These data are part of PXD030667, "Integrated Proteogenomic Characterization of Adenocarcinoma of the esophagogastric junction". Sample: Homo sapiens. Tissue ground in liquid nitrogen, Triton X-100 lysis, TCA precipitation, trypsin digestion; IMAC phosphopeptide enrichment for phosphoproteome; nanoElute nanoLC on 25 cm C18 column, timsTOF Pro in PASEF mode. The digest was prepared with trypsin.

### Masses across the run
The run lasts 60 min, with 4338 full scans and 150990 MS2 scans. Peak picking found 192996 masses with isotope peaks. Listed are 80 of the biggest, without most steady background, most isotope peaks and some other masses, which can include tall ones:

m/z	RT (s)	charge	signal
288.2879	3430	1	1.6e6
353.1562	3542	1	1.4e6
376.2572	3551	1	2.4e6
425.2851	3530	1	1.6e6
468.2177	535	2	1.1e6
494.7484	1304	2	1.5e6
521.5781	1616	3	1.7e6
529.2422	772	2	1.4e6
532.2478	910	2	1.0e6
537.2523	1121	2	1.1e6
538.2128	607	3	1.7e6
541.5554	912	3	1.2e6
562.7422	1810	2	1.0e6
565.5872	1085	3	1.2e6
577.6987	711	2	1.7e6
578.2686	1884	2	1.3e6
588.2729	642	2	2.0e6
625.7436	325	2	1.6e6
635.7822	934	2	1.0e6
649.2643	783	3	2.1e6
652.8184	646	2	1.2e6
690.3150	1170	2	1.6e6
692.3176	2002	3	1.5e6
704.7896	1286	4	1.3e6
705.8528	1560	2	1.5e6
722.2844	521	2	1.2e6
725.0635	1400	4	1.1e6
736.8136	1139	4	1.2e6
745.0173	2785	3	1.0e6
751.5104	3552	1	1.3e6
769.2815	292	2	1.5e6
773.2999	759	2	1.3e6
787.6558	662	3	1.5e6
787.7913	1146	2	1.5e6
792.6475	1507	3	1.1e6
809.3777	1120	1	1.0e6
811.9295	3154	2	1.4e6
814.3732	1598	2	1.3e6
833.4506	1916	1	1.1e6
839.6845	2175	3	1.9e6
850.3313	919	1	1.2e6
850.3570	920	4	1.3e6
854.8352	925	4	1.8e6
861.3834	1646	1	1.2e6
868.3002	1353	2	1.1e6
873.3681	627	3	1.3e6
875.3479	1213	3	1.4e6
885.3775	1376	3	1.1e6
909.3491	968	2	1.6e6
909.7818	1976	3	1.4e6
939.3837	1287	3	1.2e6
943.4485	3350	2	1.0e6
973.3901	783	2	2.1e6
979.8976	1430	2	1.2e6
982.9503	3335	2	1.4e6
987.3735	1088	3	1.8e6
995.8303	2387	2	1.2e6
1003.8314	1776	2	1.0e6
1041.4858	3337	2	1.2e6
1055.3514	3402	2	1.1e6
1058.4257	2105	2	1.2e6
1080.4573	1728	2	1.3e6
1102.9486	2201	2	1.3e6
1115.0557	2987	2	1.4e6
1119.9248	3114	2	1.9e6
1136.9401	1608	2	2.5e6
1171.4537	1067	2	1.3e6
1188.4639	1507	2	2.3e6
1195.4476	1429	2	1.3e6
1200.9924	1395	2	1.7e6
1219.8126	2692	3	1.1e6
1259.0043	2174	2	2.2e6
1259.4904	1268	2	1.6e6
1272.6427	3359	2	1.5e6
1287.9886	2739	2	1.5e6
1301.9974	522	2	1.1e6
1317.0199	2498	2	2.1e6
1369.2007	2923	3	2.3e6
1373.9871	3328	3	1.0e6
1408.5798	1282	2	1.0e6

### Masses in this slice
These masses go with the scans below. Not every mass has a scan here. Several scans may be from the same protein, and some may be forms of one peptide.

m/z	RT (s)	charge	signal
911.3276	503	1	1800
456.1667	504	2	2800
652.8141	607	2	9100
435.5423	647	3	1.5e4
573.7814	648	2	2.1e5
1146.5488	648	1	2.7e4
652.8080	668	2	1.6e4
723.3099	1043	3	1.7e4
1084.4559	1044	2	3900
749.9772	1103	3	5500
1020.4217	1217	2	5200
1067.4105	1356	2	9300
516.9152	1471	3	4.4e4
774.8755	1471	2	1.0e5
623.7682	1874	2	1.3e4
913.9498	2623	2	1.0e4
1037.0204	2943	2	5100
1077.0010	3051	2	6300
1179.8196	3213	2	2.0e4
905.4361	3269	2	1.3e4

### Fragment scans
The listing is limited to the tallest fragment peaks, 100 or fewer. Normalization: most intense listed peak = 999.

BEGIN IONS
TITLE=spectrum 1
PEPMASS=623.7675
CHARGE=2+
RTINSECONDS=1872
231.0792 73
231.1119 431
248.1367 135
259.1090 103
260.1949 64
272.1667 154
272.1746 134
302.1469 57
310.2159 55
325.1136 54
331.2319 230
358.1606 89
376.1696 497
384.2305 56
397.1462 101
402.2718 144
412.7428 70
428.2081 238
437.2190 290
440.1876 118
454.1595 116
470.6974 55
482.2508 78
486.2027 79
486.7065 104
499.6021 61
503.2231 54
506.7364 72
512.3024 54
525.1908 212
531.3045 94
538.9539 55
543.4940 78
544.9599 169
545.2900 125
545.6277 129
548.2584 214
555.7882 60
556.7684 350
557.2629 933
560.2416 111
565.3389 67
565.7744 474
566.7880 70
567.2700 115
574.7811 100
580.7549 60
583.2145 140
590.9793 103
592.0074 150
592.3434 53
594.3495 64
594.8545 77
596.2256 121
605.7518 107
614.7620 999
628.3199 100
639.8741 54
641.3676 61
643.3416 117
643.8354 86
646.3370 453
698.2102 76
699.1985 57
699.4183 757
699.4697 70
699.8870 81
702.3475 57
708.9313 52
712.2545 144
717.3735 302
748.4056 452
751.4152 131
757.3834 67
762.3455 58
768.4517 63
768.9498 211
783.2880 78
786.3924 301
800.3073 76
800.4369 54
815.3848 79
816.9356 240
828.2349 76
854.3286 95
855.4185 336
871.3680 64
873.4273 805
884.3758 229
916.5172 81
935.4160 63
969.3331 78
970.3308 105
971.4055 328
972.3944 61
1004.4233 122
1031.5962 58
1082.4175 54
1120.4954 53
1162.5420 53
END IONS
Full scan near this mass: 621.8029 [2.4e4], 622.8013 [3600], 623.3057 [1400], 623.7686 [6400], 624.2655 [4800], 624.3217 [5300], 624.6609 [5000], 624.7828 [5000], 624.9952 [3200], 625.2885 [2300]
Marked peaks:
260.1949,y2
331.2319,y3
402.2718,y4
531.3045,y5
646.3370,y6
717.3735,y7
884.3758,y8
971.4055,y9
486.2027,y9(2+)
628.3199,y6-H2O
786.3924,y8-H3PO4
873.4273,y9-H3PO4
437.2190,y9-H3PO4(2+)
259.1090,b2-NH3
503.2231,b5-H3PO4
698.2102,b6-H2O
699.1985,b6-NH3
828.2349,b7-NH3
969.3331,b9-H2O
970.3308,b9-NH3
1082.4175,b10-H2O
248.1367,a2
574.7811,prec-H3PO4(2+)
614.7620,prec-H2O(2+)
Ranked matches: {"QFSS[Phospho]ADEAALK": "98%"}
From: Methylcrotonoyl-CoA carboxylase beta chain, mitochondrial (MCCC2, Q9HCC0)

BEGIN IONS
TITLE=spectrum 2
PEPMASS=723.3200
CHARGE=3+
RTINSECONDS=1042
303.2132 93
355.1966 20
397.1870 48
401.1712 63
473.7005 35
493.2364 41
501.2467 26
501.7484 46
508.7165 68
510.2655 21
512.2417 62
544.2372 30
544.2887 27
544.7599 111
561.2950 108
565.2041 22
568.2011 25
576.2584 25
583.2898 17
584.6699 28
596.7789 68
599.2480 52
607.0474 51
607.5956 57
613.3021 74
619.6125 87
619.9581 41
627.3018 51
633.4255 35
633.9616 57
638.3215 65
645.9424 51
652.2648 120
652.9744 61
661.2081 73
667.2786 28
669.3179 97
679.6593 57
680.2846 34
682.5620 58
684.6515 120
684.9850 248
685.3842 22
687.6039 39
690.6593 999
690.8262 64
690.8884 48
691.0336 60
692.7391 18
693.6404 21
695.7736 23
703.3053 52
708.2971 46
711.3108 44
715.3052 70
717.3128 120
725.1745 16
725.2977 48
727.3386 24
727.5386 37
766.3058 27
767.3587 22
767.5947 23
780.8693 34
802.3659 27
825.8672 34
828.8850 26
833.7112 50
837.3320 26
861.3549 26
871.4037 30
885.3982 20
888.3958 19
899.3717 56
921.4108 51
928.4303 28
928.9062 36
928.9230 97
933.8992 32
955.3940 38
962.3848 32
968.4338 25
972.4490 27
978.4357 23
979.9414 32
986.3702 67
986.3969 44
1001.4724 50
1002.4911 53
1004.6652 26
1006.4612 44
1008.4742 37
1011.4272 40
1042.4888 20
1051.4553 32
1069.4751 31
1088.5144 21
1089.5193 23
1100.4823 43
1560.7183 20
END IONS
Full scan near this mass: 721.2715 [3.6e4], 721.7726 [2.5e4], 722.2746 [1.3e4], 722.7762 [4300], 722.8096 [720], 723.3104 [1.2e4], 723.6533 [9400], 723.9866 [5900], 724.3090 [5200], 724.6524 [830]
Marked peaks:
303.2132,y2
561.2950,y4
986.3702,y7
933.8992,y15(2+)
510.2655,b5
638.3215,b6
767.3587,b7
1069.4751,b10
1011.4272,b17(2+)
802.3659,y6-NH3
888.3958,y7-H3PO4
1001.4724,y8-H3PO4
501.2467,y8-H3PO4(2+)
1088.5144,y9-H3PO4
544.7599,y9-H3PO4(2+)
1560.7183,y13-H3PO4
780.8693,y13-H3PO4(2+)
928.4303,y16-H3PO4(2+)
355.1966,b4-H2O
1051.4553,b10-H2O
690.8262,b13-H3PO4(2+)
690.6593,prec-H3PO4(3+)
717.3128,prec-H2O(3+)
1089.5193,y9-H3PO4 isotope
Ranked matches: {"LTSAHQENTSLS[Phospho]EEEERK": "99%"}
From: Transcription factor Ovo-like 2 (OVOL2, Q9BRP0)

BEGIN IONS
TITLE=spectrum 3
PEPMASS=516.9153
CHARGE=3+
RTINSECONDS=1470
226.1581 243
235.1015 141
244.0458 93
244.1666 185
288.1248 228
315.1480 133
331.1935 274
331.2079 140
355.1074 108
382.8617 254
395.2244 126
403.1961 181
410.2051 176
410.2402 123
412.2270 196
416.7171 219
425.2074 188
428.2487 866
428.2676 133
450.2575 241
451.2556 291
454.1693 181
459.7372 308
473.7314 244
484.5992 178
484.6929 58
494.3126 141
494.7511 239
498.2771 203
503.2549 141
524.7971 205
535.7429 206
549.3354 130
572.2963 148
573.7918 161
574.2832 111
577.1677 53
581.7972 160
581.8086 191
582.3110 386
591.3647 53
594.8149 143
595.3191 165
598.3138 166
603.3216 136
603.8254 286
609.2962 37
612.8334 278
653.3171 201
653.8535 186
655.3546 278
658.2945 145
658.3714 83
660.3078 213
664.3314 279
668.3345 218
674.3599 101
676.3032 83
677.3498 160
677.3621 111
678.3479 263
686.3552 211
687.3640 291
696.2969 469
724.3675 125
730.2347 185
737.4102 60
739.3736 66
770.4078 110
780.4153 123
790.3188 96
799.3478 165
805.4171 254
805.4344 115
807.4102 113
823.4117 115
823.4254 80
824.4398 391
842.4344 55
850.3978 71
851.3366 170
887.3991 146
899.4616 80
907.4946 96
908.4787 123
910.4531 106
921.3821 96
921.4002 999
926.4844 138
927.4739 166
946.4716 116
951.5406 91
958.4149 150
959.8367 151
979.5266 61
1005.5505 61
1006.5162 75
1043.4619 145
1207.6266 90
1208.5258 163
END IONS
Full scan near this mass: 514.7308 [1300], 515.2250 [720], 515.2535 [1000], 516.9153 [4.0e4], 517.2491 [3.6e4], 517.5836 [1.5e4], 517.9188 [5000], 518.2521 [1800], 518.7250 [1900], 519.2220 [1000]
Marked peaks:
244.1666,y2
331.1935,y3
428.2487,y4
696.2969,y6
921.4002,y8
573.7918,y10(2+)
609.2962,y11(2+)
403.1961,b4
410.2402,y4-H2O
598.3138,y6-H3PO4
823.4254,y8-H3PO4
412.2270,y8-H3PO4(2+)
951.5406,y9-H3PO4
524.7971,y10-H3PO4(2+)
603.8254,y12-H3PO4(2+)
677.3621,y13-H3PO4(2+)
1207.6266,b12-H3PO4
Ranked matches: {"PFSAPKPQTS[Phospho]PSPK": "85%", "PFSAPKPQT[Phospho]SPSPK": "15%"}
From: Adenylyl cyclase-associated protein 1 (CAP1, Q01518)

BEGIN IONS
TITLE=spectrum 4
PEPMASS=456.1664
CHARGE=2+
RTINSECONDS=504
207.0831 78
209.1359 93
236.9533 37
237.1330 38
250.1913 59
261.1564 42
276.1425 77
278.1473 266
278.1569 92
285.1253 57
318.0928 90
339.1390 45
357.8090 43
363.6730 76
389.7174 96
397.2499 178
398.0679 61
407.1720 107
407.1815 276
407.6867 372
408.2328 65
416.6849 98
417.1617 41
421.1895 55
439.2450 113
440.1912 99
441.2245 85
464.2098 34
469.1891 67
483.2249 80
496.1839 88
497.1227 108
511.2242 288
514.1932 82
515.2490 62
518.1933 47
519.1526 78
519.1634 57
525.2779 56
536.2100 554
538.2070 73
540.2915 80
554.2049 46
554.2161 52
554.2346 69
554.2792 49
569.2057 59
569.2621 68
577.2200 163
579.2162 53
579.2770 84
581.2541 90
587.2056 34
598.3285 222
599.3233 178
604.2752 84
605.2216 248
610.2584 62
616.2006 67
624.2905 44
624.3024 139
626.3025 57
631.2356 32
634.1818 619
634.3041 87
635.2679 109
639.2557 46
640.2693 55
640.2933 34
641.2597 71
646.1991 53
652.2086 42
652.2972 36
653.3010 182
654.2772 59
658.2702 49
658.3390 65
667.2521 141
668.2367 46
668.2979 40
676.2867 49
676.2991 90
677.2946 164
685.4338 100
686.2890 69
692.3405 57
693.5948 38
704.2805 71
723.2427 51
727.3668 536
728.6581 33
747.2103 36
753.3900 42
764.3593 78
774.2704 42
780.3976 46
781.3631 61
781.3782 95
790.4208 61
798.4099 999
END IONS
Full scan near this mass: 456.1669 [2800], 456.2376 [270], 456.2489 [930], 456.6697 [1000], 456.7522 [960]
Marked peaks:
278.1569,y2
774.2704,y6
237.1330,b2
519.1634,b4
634.1818,b5
577.2200,y5-H3PO4
676.2991,y6-H3PO4
421.1895,b4-H3PO4
536.2100,b5-H3PO4
667.2521,b6-H3PO4
747.2103,b6-H2O
209.1359,a2
407.1815,prec-H3PO4(2+)
497.1227,int VS[Phospho]DD
Ranked matches: {"HVS[Phospho]DDMK": "98%"}
From: Adenylyl cyclase-associated protein 1 (CAP1, Q01518)

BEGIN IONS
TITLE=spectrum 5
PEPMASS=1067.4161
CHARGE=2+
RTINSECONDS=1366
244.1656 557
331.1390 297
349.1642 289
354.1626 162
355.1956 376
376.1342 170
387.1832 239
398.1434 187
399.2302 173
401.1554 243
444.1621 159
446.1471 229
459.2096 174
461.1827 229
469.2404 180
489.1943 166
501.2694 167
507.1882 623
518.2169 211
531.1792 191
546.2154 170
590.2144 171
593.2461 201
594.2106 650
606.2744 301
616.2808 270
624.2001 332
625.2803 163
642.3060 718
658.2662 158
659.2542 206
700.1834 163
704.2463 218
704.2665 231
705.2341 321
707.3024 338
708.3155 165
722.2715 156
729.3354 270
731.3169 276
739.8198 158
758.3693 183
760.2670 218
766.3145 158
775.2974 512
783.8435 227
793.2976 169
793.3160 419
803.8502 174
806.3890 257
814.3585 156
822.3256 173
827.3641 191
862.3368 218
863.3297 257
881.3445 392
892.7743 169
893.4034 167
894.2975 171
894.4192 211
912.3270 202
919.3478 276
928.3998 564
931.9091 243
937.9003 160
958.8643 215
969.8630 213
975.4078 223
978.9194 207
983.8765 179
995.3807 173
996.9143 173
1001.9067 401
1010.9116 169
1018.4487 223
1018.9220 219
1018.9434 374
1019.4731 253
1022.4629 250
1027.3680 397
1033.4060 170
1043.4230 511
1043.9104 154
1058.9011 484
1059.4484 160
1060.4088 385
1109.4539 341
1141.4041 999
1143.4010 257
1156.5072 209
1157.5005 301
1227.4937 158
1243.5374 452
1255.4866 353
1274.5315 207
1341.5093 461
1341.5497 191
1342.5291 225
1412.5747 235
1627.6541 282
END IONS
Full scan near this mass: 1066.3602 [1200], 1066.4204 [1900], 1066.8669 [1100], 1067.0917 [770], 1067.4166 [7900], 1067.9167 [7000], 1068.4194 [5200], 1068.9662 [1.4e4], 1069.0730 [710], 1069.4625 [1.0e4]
Marked peaks: -
Ranked matches: no peptide assigned

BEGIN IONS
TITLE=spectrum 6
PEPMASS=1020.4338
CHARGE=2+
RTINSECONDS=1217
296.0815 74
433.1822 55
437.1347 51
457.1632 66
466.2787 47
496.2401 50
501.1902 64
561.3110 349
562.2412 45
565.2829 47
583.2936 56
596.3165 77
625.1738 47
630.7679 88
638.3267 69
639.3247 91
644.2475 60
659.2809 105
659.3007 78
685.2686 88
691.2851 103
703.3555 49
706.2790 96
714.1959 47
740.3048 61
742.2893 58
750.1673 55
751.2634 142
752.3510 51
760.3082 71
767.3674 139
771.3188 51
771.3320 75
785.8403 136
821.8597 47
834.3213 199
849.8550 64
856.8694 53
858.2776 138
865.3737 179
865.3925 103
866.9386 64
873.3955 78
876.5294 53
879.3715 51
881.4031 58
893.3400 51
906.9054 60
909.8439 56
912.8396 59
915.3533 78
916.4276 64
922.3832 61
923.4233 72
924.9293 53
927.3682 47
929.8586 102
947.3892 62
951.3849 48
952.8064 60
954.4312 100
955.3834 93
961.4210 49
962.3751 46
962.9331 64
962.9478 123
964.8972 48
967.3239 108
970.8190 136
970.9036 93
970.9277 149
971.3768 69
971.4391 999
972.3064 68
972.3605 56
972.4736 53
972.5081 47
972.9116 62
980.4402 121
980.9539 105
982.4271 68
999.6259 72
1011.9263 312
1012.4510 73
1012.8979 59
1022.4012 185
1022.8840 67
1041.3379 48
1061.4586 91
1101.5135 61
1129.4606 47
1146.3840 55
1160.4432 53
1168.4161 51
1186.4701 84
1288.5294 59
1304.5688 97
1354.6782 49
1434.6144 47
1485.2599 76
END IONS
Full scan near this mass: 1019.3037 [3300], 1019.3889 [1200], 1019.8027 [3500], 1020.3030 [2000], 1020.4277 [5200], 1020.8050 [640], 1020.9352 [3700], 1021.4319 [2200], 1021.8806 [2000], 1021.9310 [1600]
Compared with scan 2, the neutral mass is about 128.09 Da lighter. The peaks in common include scan 2's b6 and b7. Shifted by that mass: scan 2's y7 to 858.2776 (y6 here).
Marked peaks:
562.2412,y4
691.2851,y5
858.2776,y6
971.3768,y7
834.3213,y13(2+)
638.3267,b6
767.3674,b7
881.4031,b8
760.3082,y6-H3PO4
873.3955,y7-H3PO4
1061.4586,y9-H3PO4
1304.5688,y11-H3PO4
955.3834,y16-NH3(2+)
971.4391,prec-H3PO4(2+)
1011.9263,prec-NH3(2+)
Ranked matches: {"LTSAHQENTSLS[Phospho]EEEER": "95%"}
From: Transcription factor Ovo-like 2 (OVOL2, Q9BRP0)

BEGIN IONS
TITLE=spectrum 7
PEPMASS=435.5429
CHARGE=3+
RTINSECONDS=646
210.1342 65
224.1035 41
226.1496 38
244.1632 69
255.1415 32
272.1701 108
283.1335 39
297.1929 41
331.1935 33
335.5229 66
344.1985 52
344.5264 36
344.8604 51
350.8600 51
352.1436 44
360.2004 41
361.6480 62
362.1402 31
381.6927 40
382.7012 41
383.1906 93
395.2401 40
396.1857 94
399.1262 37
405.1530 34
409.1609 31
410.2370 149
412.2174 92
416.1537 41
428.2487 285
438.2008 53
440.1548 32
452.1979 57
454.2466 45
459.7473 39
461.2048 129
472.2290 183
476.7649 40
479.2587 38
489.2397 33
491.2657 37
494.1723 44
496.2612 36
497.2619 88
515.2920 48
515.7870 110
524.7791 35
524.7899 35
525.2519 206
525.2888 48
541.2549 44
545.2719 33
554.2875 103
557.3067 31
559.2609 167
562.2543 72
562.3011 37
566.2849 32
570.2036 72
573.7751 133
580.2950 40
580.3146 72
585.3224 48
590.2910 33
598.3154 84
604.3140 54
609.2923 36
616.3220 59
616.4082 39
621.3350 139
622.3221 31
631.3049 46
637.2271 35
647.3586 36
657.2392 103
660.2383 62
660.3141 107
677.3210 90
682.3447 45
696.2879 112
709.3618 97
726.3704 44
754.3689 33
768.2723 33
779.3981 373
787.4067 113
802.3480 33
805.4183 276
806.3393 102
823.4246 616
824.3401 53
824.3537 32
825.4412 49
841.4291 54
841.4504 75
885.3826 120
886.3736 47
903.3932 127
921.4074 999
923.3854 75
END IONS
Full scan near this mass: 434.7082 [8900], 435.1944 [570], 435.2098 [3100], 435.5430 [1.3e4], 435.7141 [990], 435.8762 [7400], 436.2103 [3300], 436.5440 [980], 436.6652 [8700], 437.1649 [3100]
Against scan 3, the neutral mass is about 244.12 Da lighter. Recurring here: that scan's y2, y3, y4, y6, y8 and y11(2+).
Marked peaks:
244.1632,y2
331.1935,y3
428.2487,y4
696.2879,y6
824.3537,y7
921.4074,y8
461.2048,y8(2+)
525.2519,y9(2+)
573.7751,y10(2+)
609.2923,y11(2+)
410.2370,y4-H2O
497.2619,y5-H3PO4
598.3154,y6-H3PO4
726.3704,y7-H3PO4
806.3393,y7-H2O
823.4246,y8-H3PO4
903.3932,y8-H2O
412.2174,y8-H3PO4(2+)
452.1979,y8-H2O(2+)
524.7899,y10-H3PO4(2+)
779.3981,b8-H3PO4
Ranked matches: {"SAPKPQTS[Phospho]PSPK": "70%", "SAPKPQT[Phospho]SPSPK": "30%"}
From: Adenylyl cyclase-associated protein 1 (CAP1, Q01518)

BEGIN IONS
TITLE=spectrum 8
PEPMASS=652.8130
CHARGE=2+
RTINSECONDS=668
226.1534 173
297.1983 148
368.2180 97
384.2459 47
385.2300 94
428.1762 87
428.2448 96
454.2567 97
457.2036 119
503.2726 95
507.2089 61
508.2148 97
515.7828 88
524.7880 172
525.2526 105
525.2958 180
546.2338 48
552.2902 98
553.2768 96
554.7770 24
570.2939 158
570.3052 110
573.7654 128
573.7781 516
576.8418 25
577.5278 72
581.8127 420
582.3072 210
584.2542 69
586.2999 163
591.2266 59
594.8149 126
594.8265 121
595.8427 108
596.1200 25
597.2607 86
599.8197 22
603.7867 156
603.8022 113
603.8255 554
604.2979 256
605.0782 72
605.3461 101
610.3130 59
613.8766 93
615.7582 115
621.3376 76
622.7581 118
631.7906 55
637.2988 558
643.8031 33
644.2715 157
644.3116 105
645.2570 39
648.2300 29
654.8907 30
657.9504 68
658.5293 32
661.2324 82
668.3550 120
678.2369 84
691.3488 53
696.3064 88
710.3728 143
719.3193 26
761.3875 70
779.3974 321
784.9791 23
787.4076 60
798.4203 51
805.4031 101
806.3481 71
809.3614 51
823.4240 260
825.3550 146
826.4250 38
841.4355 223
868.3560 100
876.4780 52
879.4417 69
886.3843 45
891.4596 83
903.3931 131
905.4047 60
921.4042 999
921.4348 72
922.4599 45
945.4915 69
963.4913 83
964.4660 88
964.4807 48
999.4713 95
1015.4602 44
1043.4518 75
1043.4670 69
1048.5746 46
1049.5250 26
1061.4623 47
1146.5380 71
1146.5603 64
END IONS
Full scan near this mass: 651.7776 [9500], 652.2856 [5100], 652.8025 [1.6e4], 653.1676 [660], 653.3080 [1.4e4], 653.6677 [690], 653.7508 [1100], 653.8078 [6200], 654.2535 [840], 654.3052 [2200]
Against scan 3, this peptide measures about 244.11 Da lighter. The peaks in common include scan 3's y4, y6, y8 and y10(2+).
Marked peaks:
428.2448,y4
696.3064,y6
921.4042,y8
525.2526,y9(2+)
1146.5603,y10
573.7781,y10(2+)
710.3728,b7
1061.4623,b10
226.1534,y2-H2O
806.3481,y7-H2O
823.4240,y8-H3PO4
903.3931,y8-H2O
1048.5746,y10-H3PO4
524.7880,y10-H3PO4(2+)
779.3974,b8-H3PO4
963.4913,b10-H3PO4
1043.4518,b10-H2O
603.8255,prec-H3PO4(2+)
643.8031,prec-H2O(2+)
644.3116,prec-NH3(2+)
Ranked matches: {"SAPKPQTS[Phospho]PSPK": "70%", "SAPKPQTSPS[Phospho]PK": "30%"}
From: Adenylyl cyclase-associated protein 1 (CAP1, Q01518)

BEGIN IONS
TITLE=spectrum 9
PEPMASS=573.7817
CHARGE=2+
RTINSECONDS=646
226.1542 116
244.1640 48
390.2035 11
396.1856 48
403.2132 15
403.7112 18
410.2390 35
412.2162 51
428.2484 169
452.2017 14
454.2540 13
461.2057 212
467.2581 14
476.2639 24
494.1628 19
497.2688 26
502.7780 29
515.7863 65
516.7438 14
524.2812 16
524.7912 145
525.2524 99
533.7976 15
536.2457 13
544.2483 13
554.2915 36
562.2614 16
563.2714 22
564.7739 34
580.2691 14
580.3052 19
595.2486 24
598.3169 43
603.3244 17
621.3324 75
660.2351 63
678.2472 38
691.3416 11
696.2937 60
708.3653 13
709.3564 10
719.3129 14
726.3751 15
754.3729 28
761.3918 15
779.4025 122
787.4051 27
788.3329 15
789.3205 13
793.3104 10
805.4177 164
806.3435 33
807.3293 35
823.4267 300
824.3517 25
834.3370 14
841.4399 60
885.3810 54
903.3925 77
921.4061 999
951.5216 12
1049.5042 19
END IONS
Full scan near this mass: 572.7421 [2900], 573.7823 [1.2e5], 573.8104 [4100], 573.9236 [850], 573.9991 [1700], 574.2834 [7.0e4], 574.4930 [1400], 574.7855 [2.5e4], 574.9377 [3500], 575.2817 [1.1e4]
Compared with scan 3, the neutral mass is about 402.18 Da lighter. Recurring here: that scan's y2, y4, y6 and y8.
Marked peaks:
244.1640,y2
428.2484,y4
595.2486,y5
696.2937,y6
824.3517,y7
921.4061,y8
461.2057,y8(2+)
1049.5042,y9
525.2524,y9(2+)
226.1542,b2
719.3129,b6
903.3925,b8
452.2017,b8(2+)
410.2390,y4-H2O
497.2688,y5-H3PO4
598.3169,y6-H3PO4
726.3751,y7-H3PO4
806.3435,y7-H2O
807.3293,y7-NH3
823.4267,y8-H3PO4
412.2162,y8-H3PO4(2+)
951.5216,y9-H3PO4
476.2639,y9-H3PO4(2+)
516.7438,y9-NH3(2+)
621.3324,b6-H3PO4
805.4177,b8-H3PO4
885.3810,b8-H2O
403.2132,b8-H3PO4(2+)
524.7912,prec-H3PO4(2+)
564.7739,prec-H2O(2+)
494.1628,int PQTS[Phospho]
678.2472,int PQTS[Phospho]PS
Ranked matches: {"PKPQTS[Phospho]PSPK": "98%"}
From: Adenylyl cyclase-associated protein 1 (CAP1, Q01518)

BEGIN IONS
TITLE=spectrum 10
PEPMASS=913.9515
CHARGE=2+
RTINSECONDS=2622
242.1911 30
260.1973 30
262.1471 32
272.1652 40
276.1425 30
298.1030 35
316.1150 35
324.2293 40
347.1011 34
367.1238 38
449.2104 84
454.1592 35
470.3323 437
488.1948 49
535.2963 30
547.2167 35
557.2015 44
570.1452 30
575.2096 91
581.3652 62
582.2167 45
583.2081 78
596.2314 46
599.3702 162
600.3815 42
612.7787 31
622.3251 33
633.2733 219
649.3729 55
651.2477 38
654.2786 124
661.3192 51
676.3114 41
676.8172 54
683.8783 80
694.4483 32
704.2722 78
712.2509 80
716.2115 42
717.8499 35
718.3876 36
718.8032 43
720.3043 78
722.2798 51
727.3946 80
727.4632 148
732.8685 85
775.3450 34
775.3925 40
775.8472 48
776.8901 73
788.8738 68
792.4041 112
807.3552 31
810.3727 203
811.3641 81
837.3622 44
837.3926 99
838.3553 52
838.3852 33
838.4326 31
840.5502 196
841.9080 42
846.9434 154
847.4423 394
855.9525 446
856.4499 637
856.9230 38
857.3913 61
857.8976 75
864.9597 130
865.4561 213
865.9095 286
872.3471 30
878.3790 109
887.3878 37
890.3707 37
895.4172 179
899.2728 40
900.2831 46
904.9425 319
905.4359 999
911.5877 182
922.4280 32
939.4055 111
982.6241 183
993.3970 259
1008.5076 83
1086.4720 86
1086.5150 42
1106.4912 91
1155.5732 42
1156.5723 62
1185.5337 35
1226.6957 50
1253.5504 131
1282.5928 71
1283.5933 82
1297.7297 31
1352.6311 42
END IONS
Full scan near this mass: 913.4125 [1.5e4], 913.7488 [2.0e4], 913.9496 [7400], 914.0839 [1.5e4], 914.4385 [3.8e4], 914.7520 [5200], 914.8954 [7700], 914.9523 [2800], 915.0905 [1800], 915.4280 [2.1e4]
Against scan 1, this peptide measures about 580.37 Da heavier. Recurring here: that scan's y2. Moved by the same mass: that scan's y3 to 911.5877 (y8 here), y4 to 982.6241 (y9 here), y6 to 1226.6957 (y11 here), y7 to 1297.7297 (y12 here).
Marked peaks:
260.1973,y2
470.3323,y4
599.3702,y5
727.4632,y6
840.5502,y7
911.5877,y8
982.6241,y9
1226.6957,y11
1297.7297,y12
649.3729,y12(2+)
732.8685,y13(2+)
581.3652,y5-H2O
683.8783,y13-H3PO4(2+)
727.3946,y14-H3PO4(2+)
899.2728,b8-NH3
718.8032,b13-H2O(2+)
775.3450,b14-H2O(2+)
775.8472,b14-NH3(2+)
864.9597,prec-H3PO4(2+)
904.9425,prec-H2O(2+)
905.4359,prec-NH3(2+)
298.1030,int ADE-H2O
316.1150,int ADE
324.2293,int PII
865.4561,prec-H3PO4(2+) isotope
Ranked matches: {"QFSS[Phospho]ADEAALKEPIIK": "98%"}
From: Methylcrotonoyl-CoA carboxylase beta chain, mitochondrial (MCCC2, Q9HCC0)

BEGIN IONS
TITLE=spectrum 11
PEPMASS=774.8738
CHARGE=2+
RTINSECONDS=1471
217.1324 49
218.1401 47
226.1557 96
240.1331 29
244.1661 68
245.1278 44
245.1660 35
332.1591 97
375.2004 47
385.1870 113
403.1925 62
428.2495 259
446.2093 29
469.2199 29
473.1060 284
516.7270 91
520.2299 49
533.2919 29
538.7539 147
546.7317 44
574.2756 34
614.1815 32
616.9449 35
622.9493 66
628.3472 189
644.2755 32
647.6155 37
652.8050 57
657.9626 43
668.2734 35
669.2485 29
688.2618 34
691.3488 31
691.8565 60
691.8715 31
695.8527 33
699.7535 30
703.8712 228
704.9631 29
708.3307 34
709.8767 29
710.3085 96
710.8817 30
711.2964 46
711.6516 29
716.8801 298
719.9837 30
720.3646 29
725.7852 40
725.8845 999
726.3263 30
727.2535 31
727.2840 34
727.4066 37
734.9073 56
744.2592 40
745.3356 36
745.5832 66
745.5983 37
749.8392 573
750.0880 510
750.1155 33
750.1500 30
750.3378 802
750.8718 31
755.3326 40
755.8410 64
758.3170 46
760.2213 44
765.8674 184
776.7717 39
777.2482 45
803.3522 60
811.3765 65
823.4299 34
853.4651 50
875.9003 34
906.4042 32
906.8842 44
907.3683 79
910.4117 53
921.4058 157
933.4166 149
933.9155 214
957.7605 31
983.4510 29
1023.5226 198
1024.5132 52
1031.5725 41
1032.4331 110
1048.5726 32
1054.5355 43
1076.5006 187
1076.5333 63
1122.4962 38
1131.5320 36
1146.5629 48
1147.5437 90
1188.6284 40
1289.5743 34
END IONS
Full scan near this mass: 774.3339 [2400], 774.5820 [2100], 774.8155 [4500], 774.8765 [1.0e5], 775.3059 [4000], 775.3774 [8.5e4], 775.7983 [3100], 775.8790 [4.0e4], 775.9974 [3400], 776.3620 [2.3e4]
The same neutral mass as scan 3, at another charge and at about the same time. Recurring here: that scan's b4, y2, y4 and y8.
Marked peaks:
244.1661,y2
428.2495,y4
921.4058,y8
1146.5629,y10
652.8050,y12(2+)
245.1278,b2
332.1591,b3
403.1925,b4
628.3472,b6
853.4651,b8
226.1557,y2-H2O
823.4299,y8-H3PO4
1048.5726,y10-H3PO4
385.1870,b4-H2O
1023.5226,b10-H3PO4
217.1324,a2
375.2004,a4
725.8845,prec-H3PO4(2+)
765.8674,prec-H2O(2+)
Ranked matches: {"PFSAPKPQTS[Phospho]PSPK": "90%", "PFSAPKPQT[Phospho]SPSPK": "10%"}
From: Adenylyl cyclase-associated protein 1 (CAP1, Q01518)

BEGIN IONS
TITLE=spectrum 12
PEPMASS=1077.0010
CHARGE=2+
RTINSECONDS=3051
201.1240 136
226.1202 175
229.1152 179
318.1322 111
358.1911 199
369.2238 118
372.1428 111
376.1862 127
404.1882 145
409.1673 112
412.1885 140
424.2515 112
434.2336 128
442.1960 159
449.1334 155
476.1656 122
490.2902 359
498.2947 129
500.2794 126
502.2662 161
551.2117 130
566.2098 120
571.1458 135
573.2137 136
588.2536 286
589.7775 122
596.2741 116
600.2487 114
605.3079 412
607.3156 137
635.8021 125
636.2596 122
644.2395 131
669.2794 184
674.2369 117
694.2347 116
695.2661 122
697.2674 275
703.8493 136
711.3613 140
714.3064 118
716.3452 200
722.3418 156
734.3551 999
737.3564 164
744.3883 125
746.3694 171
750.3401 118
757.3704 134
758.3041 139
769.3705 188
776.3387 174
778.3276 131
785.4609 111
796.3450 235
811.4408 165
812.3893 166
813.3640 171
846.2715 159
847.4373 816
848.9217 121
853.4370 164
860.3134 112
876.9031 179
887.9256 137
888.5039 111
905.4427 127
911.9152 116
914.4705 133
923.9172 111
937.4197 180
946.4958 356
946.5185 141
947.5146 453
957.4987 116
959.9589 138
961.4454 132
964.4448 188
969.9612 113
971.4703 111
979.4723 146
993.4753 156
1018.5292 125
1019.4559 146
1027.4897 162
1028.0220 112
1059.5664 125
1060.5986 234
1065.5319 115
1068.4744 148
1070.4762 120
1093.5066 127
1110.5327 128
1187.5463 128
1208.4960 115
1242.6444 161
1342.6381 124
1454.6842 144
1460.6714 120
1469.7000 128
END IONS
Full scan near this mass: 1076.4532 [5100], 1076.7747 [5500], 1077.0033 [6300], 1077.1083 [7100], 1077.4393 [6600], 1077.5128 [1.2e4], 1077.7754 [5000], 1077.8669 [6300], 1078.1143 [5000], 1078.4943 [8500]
Marked peaks:
490.2902,y4
605.3079,y5
734.3551,y6
847.4373,y7
946.5185,y8
1027.4897,y17(2+)
229.1152,b2
714.3064,b6
813.3640,b7
716.3452,y6-H2O
1242.6444,y11-H3PO4
711.3613,y12-H2O(2+)
697.2674,b6-NH3
796.3450,b7-NH3
201.1240,a2
1028.0220,prec-H3PO4(2+)
1068.4744,prec-NH3(2+)
Ranked matches: {"VENQENVS[Phospho]NLVIEDTELK": "99%"}
From: Adenylyl cyclase-associated protein 1 (CAP1, Q01518)

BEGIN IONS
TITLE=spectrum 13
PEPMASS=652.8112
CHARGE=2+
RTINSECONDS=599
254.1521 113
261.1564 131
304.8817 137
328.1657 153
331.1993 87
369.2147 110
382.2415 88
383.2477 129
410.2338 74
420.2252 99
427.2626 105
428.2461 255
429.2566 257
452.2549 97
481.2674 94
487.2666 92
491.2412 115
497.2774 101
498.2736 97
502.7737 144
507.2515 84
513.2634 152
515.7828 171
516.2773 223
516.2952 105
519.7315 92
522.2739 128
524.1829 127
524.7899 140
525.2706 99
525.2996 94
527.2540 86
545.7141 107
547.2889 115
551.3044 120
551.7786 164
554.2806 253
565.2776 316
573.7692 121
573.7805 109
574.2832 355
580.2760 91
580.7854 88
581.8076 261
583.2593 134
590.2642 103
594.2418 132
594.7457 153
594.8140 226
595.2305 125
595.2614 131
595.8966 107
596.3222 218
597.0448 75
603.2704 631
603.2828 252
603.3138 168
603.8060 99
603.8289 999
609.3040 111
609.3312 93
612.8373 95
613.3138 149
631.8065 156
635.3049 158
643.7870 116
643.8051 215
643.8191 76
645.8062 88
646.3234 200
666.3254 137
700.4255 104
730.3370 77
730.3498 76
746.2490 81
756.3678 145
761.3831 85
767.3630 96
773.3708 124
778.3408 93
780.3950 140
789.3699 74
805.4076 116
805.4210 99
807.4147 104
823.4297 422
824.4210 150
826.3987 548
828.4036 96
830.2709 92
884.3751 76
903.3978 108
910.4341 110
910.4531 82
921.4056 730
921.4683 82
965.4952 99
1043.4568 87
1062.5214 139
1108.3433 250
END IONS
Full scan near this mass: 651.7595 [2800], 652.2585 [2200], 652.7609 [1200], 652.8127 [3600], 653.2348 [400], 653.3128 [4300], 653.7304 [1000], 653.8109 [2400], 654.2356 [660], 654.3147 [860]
Compared with scan 3, this peptide measures about 244.12 Da lighter. The peaks in common include scan 3's y3, y4, y8, y10(2+) and y11(2+).
Marked peaks:
331.1993,y3
428.2461,y4
921.4056,y8
573.7805,y10(2+)
609.3040,y11(2+)
481.2674,b5
609.3312,b6
410.2338,y4-H2O
497.2774,y5-H3PO4
823.4297,y8-H3PO4
903.3978,y8-H2O
524.7899,y10-H3PO4(2+)
565.2776,y10-NH3(2+)
1043.4568,b10-H2O
603.8289,prec-H3PO4(2+)
643.8051,prec-H2O(2+)
Ranked matches: {"SAPKPQTS[Phospho]PSPK": "85%", "SAPKPQT[Phospho]SPSPK": "15%"}
From: Adenylyl cyclase-associated protein 1 (CAP1, Q01518)

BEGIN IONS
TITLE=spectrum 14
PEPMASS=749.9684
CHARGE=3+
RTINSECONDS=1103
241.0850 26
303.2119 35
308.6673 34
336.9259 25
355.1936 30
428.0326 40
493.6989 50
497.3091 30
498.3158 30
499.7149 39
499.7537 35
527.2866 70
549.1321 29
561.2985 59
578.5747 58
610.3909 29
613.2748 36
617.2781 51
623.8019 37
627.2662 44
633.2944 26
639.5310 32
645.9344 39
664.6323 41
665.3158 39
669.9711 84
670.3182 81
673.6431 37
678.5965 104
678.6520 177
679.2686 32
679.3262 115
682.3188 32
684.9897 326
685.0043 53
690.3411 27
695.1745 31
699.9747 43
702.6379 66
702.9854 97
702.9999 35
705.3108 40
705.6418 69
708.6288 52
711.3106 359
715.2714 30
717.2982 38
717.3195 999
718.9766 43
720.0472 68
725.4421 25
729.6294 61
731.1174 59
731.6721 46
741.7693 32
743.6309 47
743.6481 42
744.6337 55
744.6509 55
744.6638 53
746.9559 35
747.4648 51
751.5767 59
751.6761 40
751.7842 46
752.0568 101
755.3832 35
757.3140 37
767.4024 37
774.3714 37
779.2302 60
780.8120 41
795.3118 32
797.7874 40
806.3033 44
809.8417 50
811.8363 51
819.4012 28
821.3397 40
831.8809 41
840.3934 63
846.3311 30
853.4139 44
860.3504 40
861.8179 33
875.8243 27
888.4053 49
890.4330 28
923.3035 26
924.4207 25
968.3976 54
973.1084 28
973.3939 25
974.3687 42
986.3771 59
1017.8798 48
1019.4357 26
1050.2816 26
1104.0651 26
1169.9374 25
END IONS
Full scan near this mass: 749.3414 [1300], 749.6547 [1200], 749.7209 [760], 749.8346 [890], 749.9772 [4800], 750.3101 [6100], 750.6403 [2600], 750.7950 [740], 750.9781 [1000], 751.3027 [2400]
Marked peaks:
303.2119,y2
561.2985,y4
690.3411,y5
986.3771,y7
493.6989,y7(2+)
678.5965,y16(3+)
715.2714,b12(2+)
888.4053,y7-H3PO4
757.3140,y12-NH3(2+)
821.3397,y13-NH3(2+)
968.3976,y16-H3PO4(2+)
355.1936,b4-H3PO4
717.3195,prec-H3PO4(3+)
Ranked matches: {"LTS[Phospho]AHQENTSLS[Phospho]EEEERK": "45%", "LTSAHQENTS[Phospho]LS[Phospho]EEEERK": "25%", "LTSAHQENT[Phospho]SLS[Phospho]EEEERK": "15%", "LT[Phospho]SAHQENTSLS[Phospho]EEEERK": "5%"}
From: Transcription factor Ovo-like 2 (OVOL2, Q9BRP0)

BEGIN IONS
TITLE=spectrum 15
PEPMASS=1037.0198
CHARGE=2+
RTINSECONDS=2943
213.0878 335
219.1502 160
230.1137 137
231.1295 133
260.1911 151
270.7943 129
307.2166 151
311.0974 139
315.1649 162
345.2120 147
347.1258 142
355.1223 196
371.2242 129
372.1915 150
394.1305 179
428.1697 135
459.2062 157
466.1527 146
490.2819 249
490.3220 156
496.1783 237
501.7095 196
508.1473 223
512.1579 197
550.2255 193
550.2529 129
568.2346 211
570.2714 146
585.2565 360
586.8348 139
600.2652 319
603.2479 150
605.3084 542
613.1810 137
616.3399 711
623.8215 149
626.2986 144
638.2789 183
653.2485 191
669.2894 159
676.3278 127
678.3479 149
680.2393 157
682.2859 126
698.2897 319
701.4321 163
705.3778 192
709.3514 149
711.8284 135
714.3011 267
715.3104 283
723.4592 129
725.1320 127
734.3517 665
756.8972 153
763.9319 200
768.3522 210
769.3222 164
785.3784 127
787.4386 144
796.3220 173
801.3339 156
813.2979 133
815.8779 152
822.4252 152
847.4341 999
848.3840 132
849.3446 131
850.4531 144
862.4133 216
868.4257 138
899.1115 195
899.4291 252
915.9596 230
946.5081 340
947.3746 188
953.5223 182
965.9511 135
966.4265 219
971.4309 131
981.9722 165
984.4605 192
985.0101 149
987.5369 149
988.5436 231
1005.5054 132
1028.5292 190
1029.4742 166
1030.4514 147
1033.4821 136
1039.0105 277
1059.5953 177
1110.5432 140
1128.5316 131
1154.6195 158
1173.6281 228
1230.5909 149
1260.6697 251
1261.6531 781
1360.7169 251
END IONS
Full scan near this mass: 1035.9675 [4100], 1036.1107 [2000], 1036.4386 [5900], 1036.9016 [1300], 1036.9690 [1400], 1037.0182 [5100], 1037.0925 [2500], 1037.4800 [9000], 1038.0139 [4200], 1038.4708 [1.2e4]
Compared with scan 12, the neutral mass is about 79.96 Da lighter. Shared peaks include scan 12's b6, y4, y5, y6, y7 and y8.
Marked peaks:
260.1911,y2
490.2819,y4
605.3084,y5
734.3517,y6
847.4341,y7
946.5081,y8
1059.5953,y9
1173.6281,y10
1260.6697,y11
600.2652,b5
714.3011,b6
371.2242,y3-H2O
315.1649,a3
459.2062,int IEDT
Ranked matches: {"VENQENVSNLVIEDTELK": "99%"}
From: Adenylyl cyclase-associated protein 1 (CAP1, Q01518)

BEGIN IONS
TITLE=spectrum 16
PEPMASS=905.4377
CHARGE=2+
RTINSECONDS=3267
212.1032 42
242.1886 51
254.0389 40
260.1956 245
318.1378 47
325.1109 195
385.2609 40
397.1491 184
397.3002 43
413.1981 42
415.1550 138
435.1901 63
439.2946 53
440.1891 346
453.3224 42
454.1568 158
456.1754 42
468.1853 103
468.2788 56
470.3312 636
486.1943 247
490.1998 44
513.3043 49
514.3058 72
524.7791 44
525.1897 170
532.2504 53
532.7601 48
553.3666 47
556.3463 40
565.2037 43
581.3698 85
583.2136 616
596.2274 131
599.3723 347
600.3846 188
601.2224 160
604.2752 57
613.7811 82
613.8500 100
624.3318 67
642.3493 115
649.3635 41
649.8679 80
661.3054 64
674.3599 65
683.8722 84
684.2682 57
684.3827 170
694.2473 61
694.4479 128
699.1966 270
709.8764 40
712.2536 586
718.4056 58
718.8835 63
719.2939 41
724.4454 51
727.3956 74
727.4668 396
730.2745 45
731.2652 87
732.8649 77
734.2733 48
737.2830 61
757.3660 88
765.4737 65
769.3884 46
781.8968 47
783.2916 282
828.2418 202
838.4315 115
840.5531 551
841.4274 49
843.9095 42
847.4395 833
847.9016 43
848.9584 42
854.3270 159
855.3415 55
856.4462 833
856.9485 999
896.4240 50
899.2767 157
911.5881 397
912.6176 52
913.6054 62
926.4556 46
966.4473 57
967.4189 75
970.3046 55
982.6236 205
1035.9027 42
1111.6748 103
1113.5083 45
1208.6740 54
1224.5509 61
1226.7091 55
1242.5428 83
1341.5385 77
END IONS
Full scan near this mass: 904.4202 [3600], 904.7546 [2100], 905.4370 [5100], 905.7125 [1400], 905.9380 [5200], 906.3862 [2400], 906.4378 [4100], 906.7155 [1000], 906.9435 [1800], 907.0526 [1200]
Compared with scan 10, this peptide measures about 17.03 Da lighter. Shared peaks include scan 10's y5, y6, y7, y8, y9, y11, y12(2+) and y13(2+).
Marked peaks:
260.1956,y2
470.3312,y4
599.3723,y5
727.4668,y6
840.5531,y7
911.5881,y8
982.6236,y9
1111.6748,y10
1226.7091,y11
613.8500,y11(2+)
649.3635,y12(2+)
732.8649,y13(2+)
699.1966,b6
828.2418,b7
899.2767,b8
970.3046,b9
719.2939,b13(2+)
581.3698,y5-H2O
1208.6740,y11-H2O
683.8722,y13-H3PO4(2+)
727.3956,y14-H3PO4(2+)
415.1550,b4-H3PO4
486.1943,b5-H3PO4
601.2224,b6-H3PO4
730.2745,b7-H3PO4
1113.5083,b11-H3PO4
1242.5428,b12-H3PO4
318.1378,a3
856.4462,prec-H3PO4(2+)
896.4240,prec-H2O(2+)
468.2788,int LKEP
856.9485,prec-H3PO4(2+) isotope
Ranked matches: {"[Gln->pyro-Glu]-QFSS[Phospho]ADEAALKEPIIK": "95%"}
From: Methylcrotonoyl-CoA carboxylase beta chain, mitochondrial (MCCC2, Q9HCC0)

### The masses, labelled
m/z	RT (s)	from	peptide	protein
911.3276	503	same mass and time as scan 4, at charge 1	HVS[Phospho]DDMK	CAP1
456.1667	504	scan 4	HVS[Phospho]DDMK	CAP1
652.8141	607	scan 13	SAPKPQTS[Phospho]PSPK (site uncertain)	CAP1
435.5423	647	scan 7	SAPKPQTS[Phospho]PSPK (site uncertain)	CAP1
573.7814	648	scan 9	PKPQTS[Phospho]PSPK	CAP1
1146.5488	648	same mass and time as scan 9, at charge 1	PKPQTS[Phospho]PSPK	CAP1
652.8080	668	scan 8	SAPKPQTS[Phospho]PSPK (site uncertain)	CAP1
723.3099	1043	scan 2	LTSAHQENTSLS[Phospho]EEEERK	OVOL2
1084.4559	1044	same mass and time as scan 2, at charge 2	LTSAHQENTSLS[Phospho]EEEERK	OVOL2
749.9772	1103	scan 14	LTS[Phospho]AHQENTSLS[Phospho]EEEERK (site uncertain)	OVOL2
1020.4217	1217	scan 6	LTSAHQENTSLS[Phospho]EEEER	OVOL2
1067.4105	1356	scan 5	unknown	-
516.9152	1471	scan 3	PFSAPKPQTS[Phospho]PSPK (site uncertain)	CAP1
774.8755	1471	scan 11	PFSAPKPQTS[Phospho]PSPK (site uncertain)	CAP1
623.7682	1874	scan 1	QFSS[Phospho]ADEAALK	MCCC2
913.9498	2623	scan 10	QFSS[Phospho]ADEAALKEPIIK	MCCC2
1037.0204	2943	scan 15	VENQENVSNLVIEDTELK	CAP1
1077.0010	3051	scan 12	VENQENVS[Phospho]NLVIEDTELK	CAP1
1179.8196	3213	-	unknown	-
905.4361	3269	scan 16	[Gln->pyro-Glu]-QFSS[Phospho]ADEAALKEPIIK	MCCC2

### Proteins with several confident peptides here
- Scans 1, 10 and 16: 2 peptides of Methylcrotonoyl-CoA carboxylase beta chain, mitochondrial (MCCC2, Q9HCC0). These scans cover residues 496-511 of its 563 residues.
- Scans 2, 6 and 14: 2 peptides of Transcription factor Ovo-like 2 (OVOL2, Q9BRP0). These scans cover residues 258-275 of its 275 residues.
- Scans 3, 4, 7, 8, 9, 11, 12, 13 and 15: 5 peptides of Adenylyl cyclase-associated protein 1 (CAP1, Q01518). These scans cover residues 273-279, 299-312 and 331-348 of its 475 residues.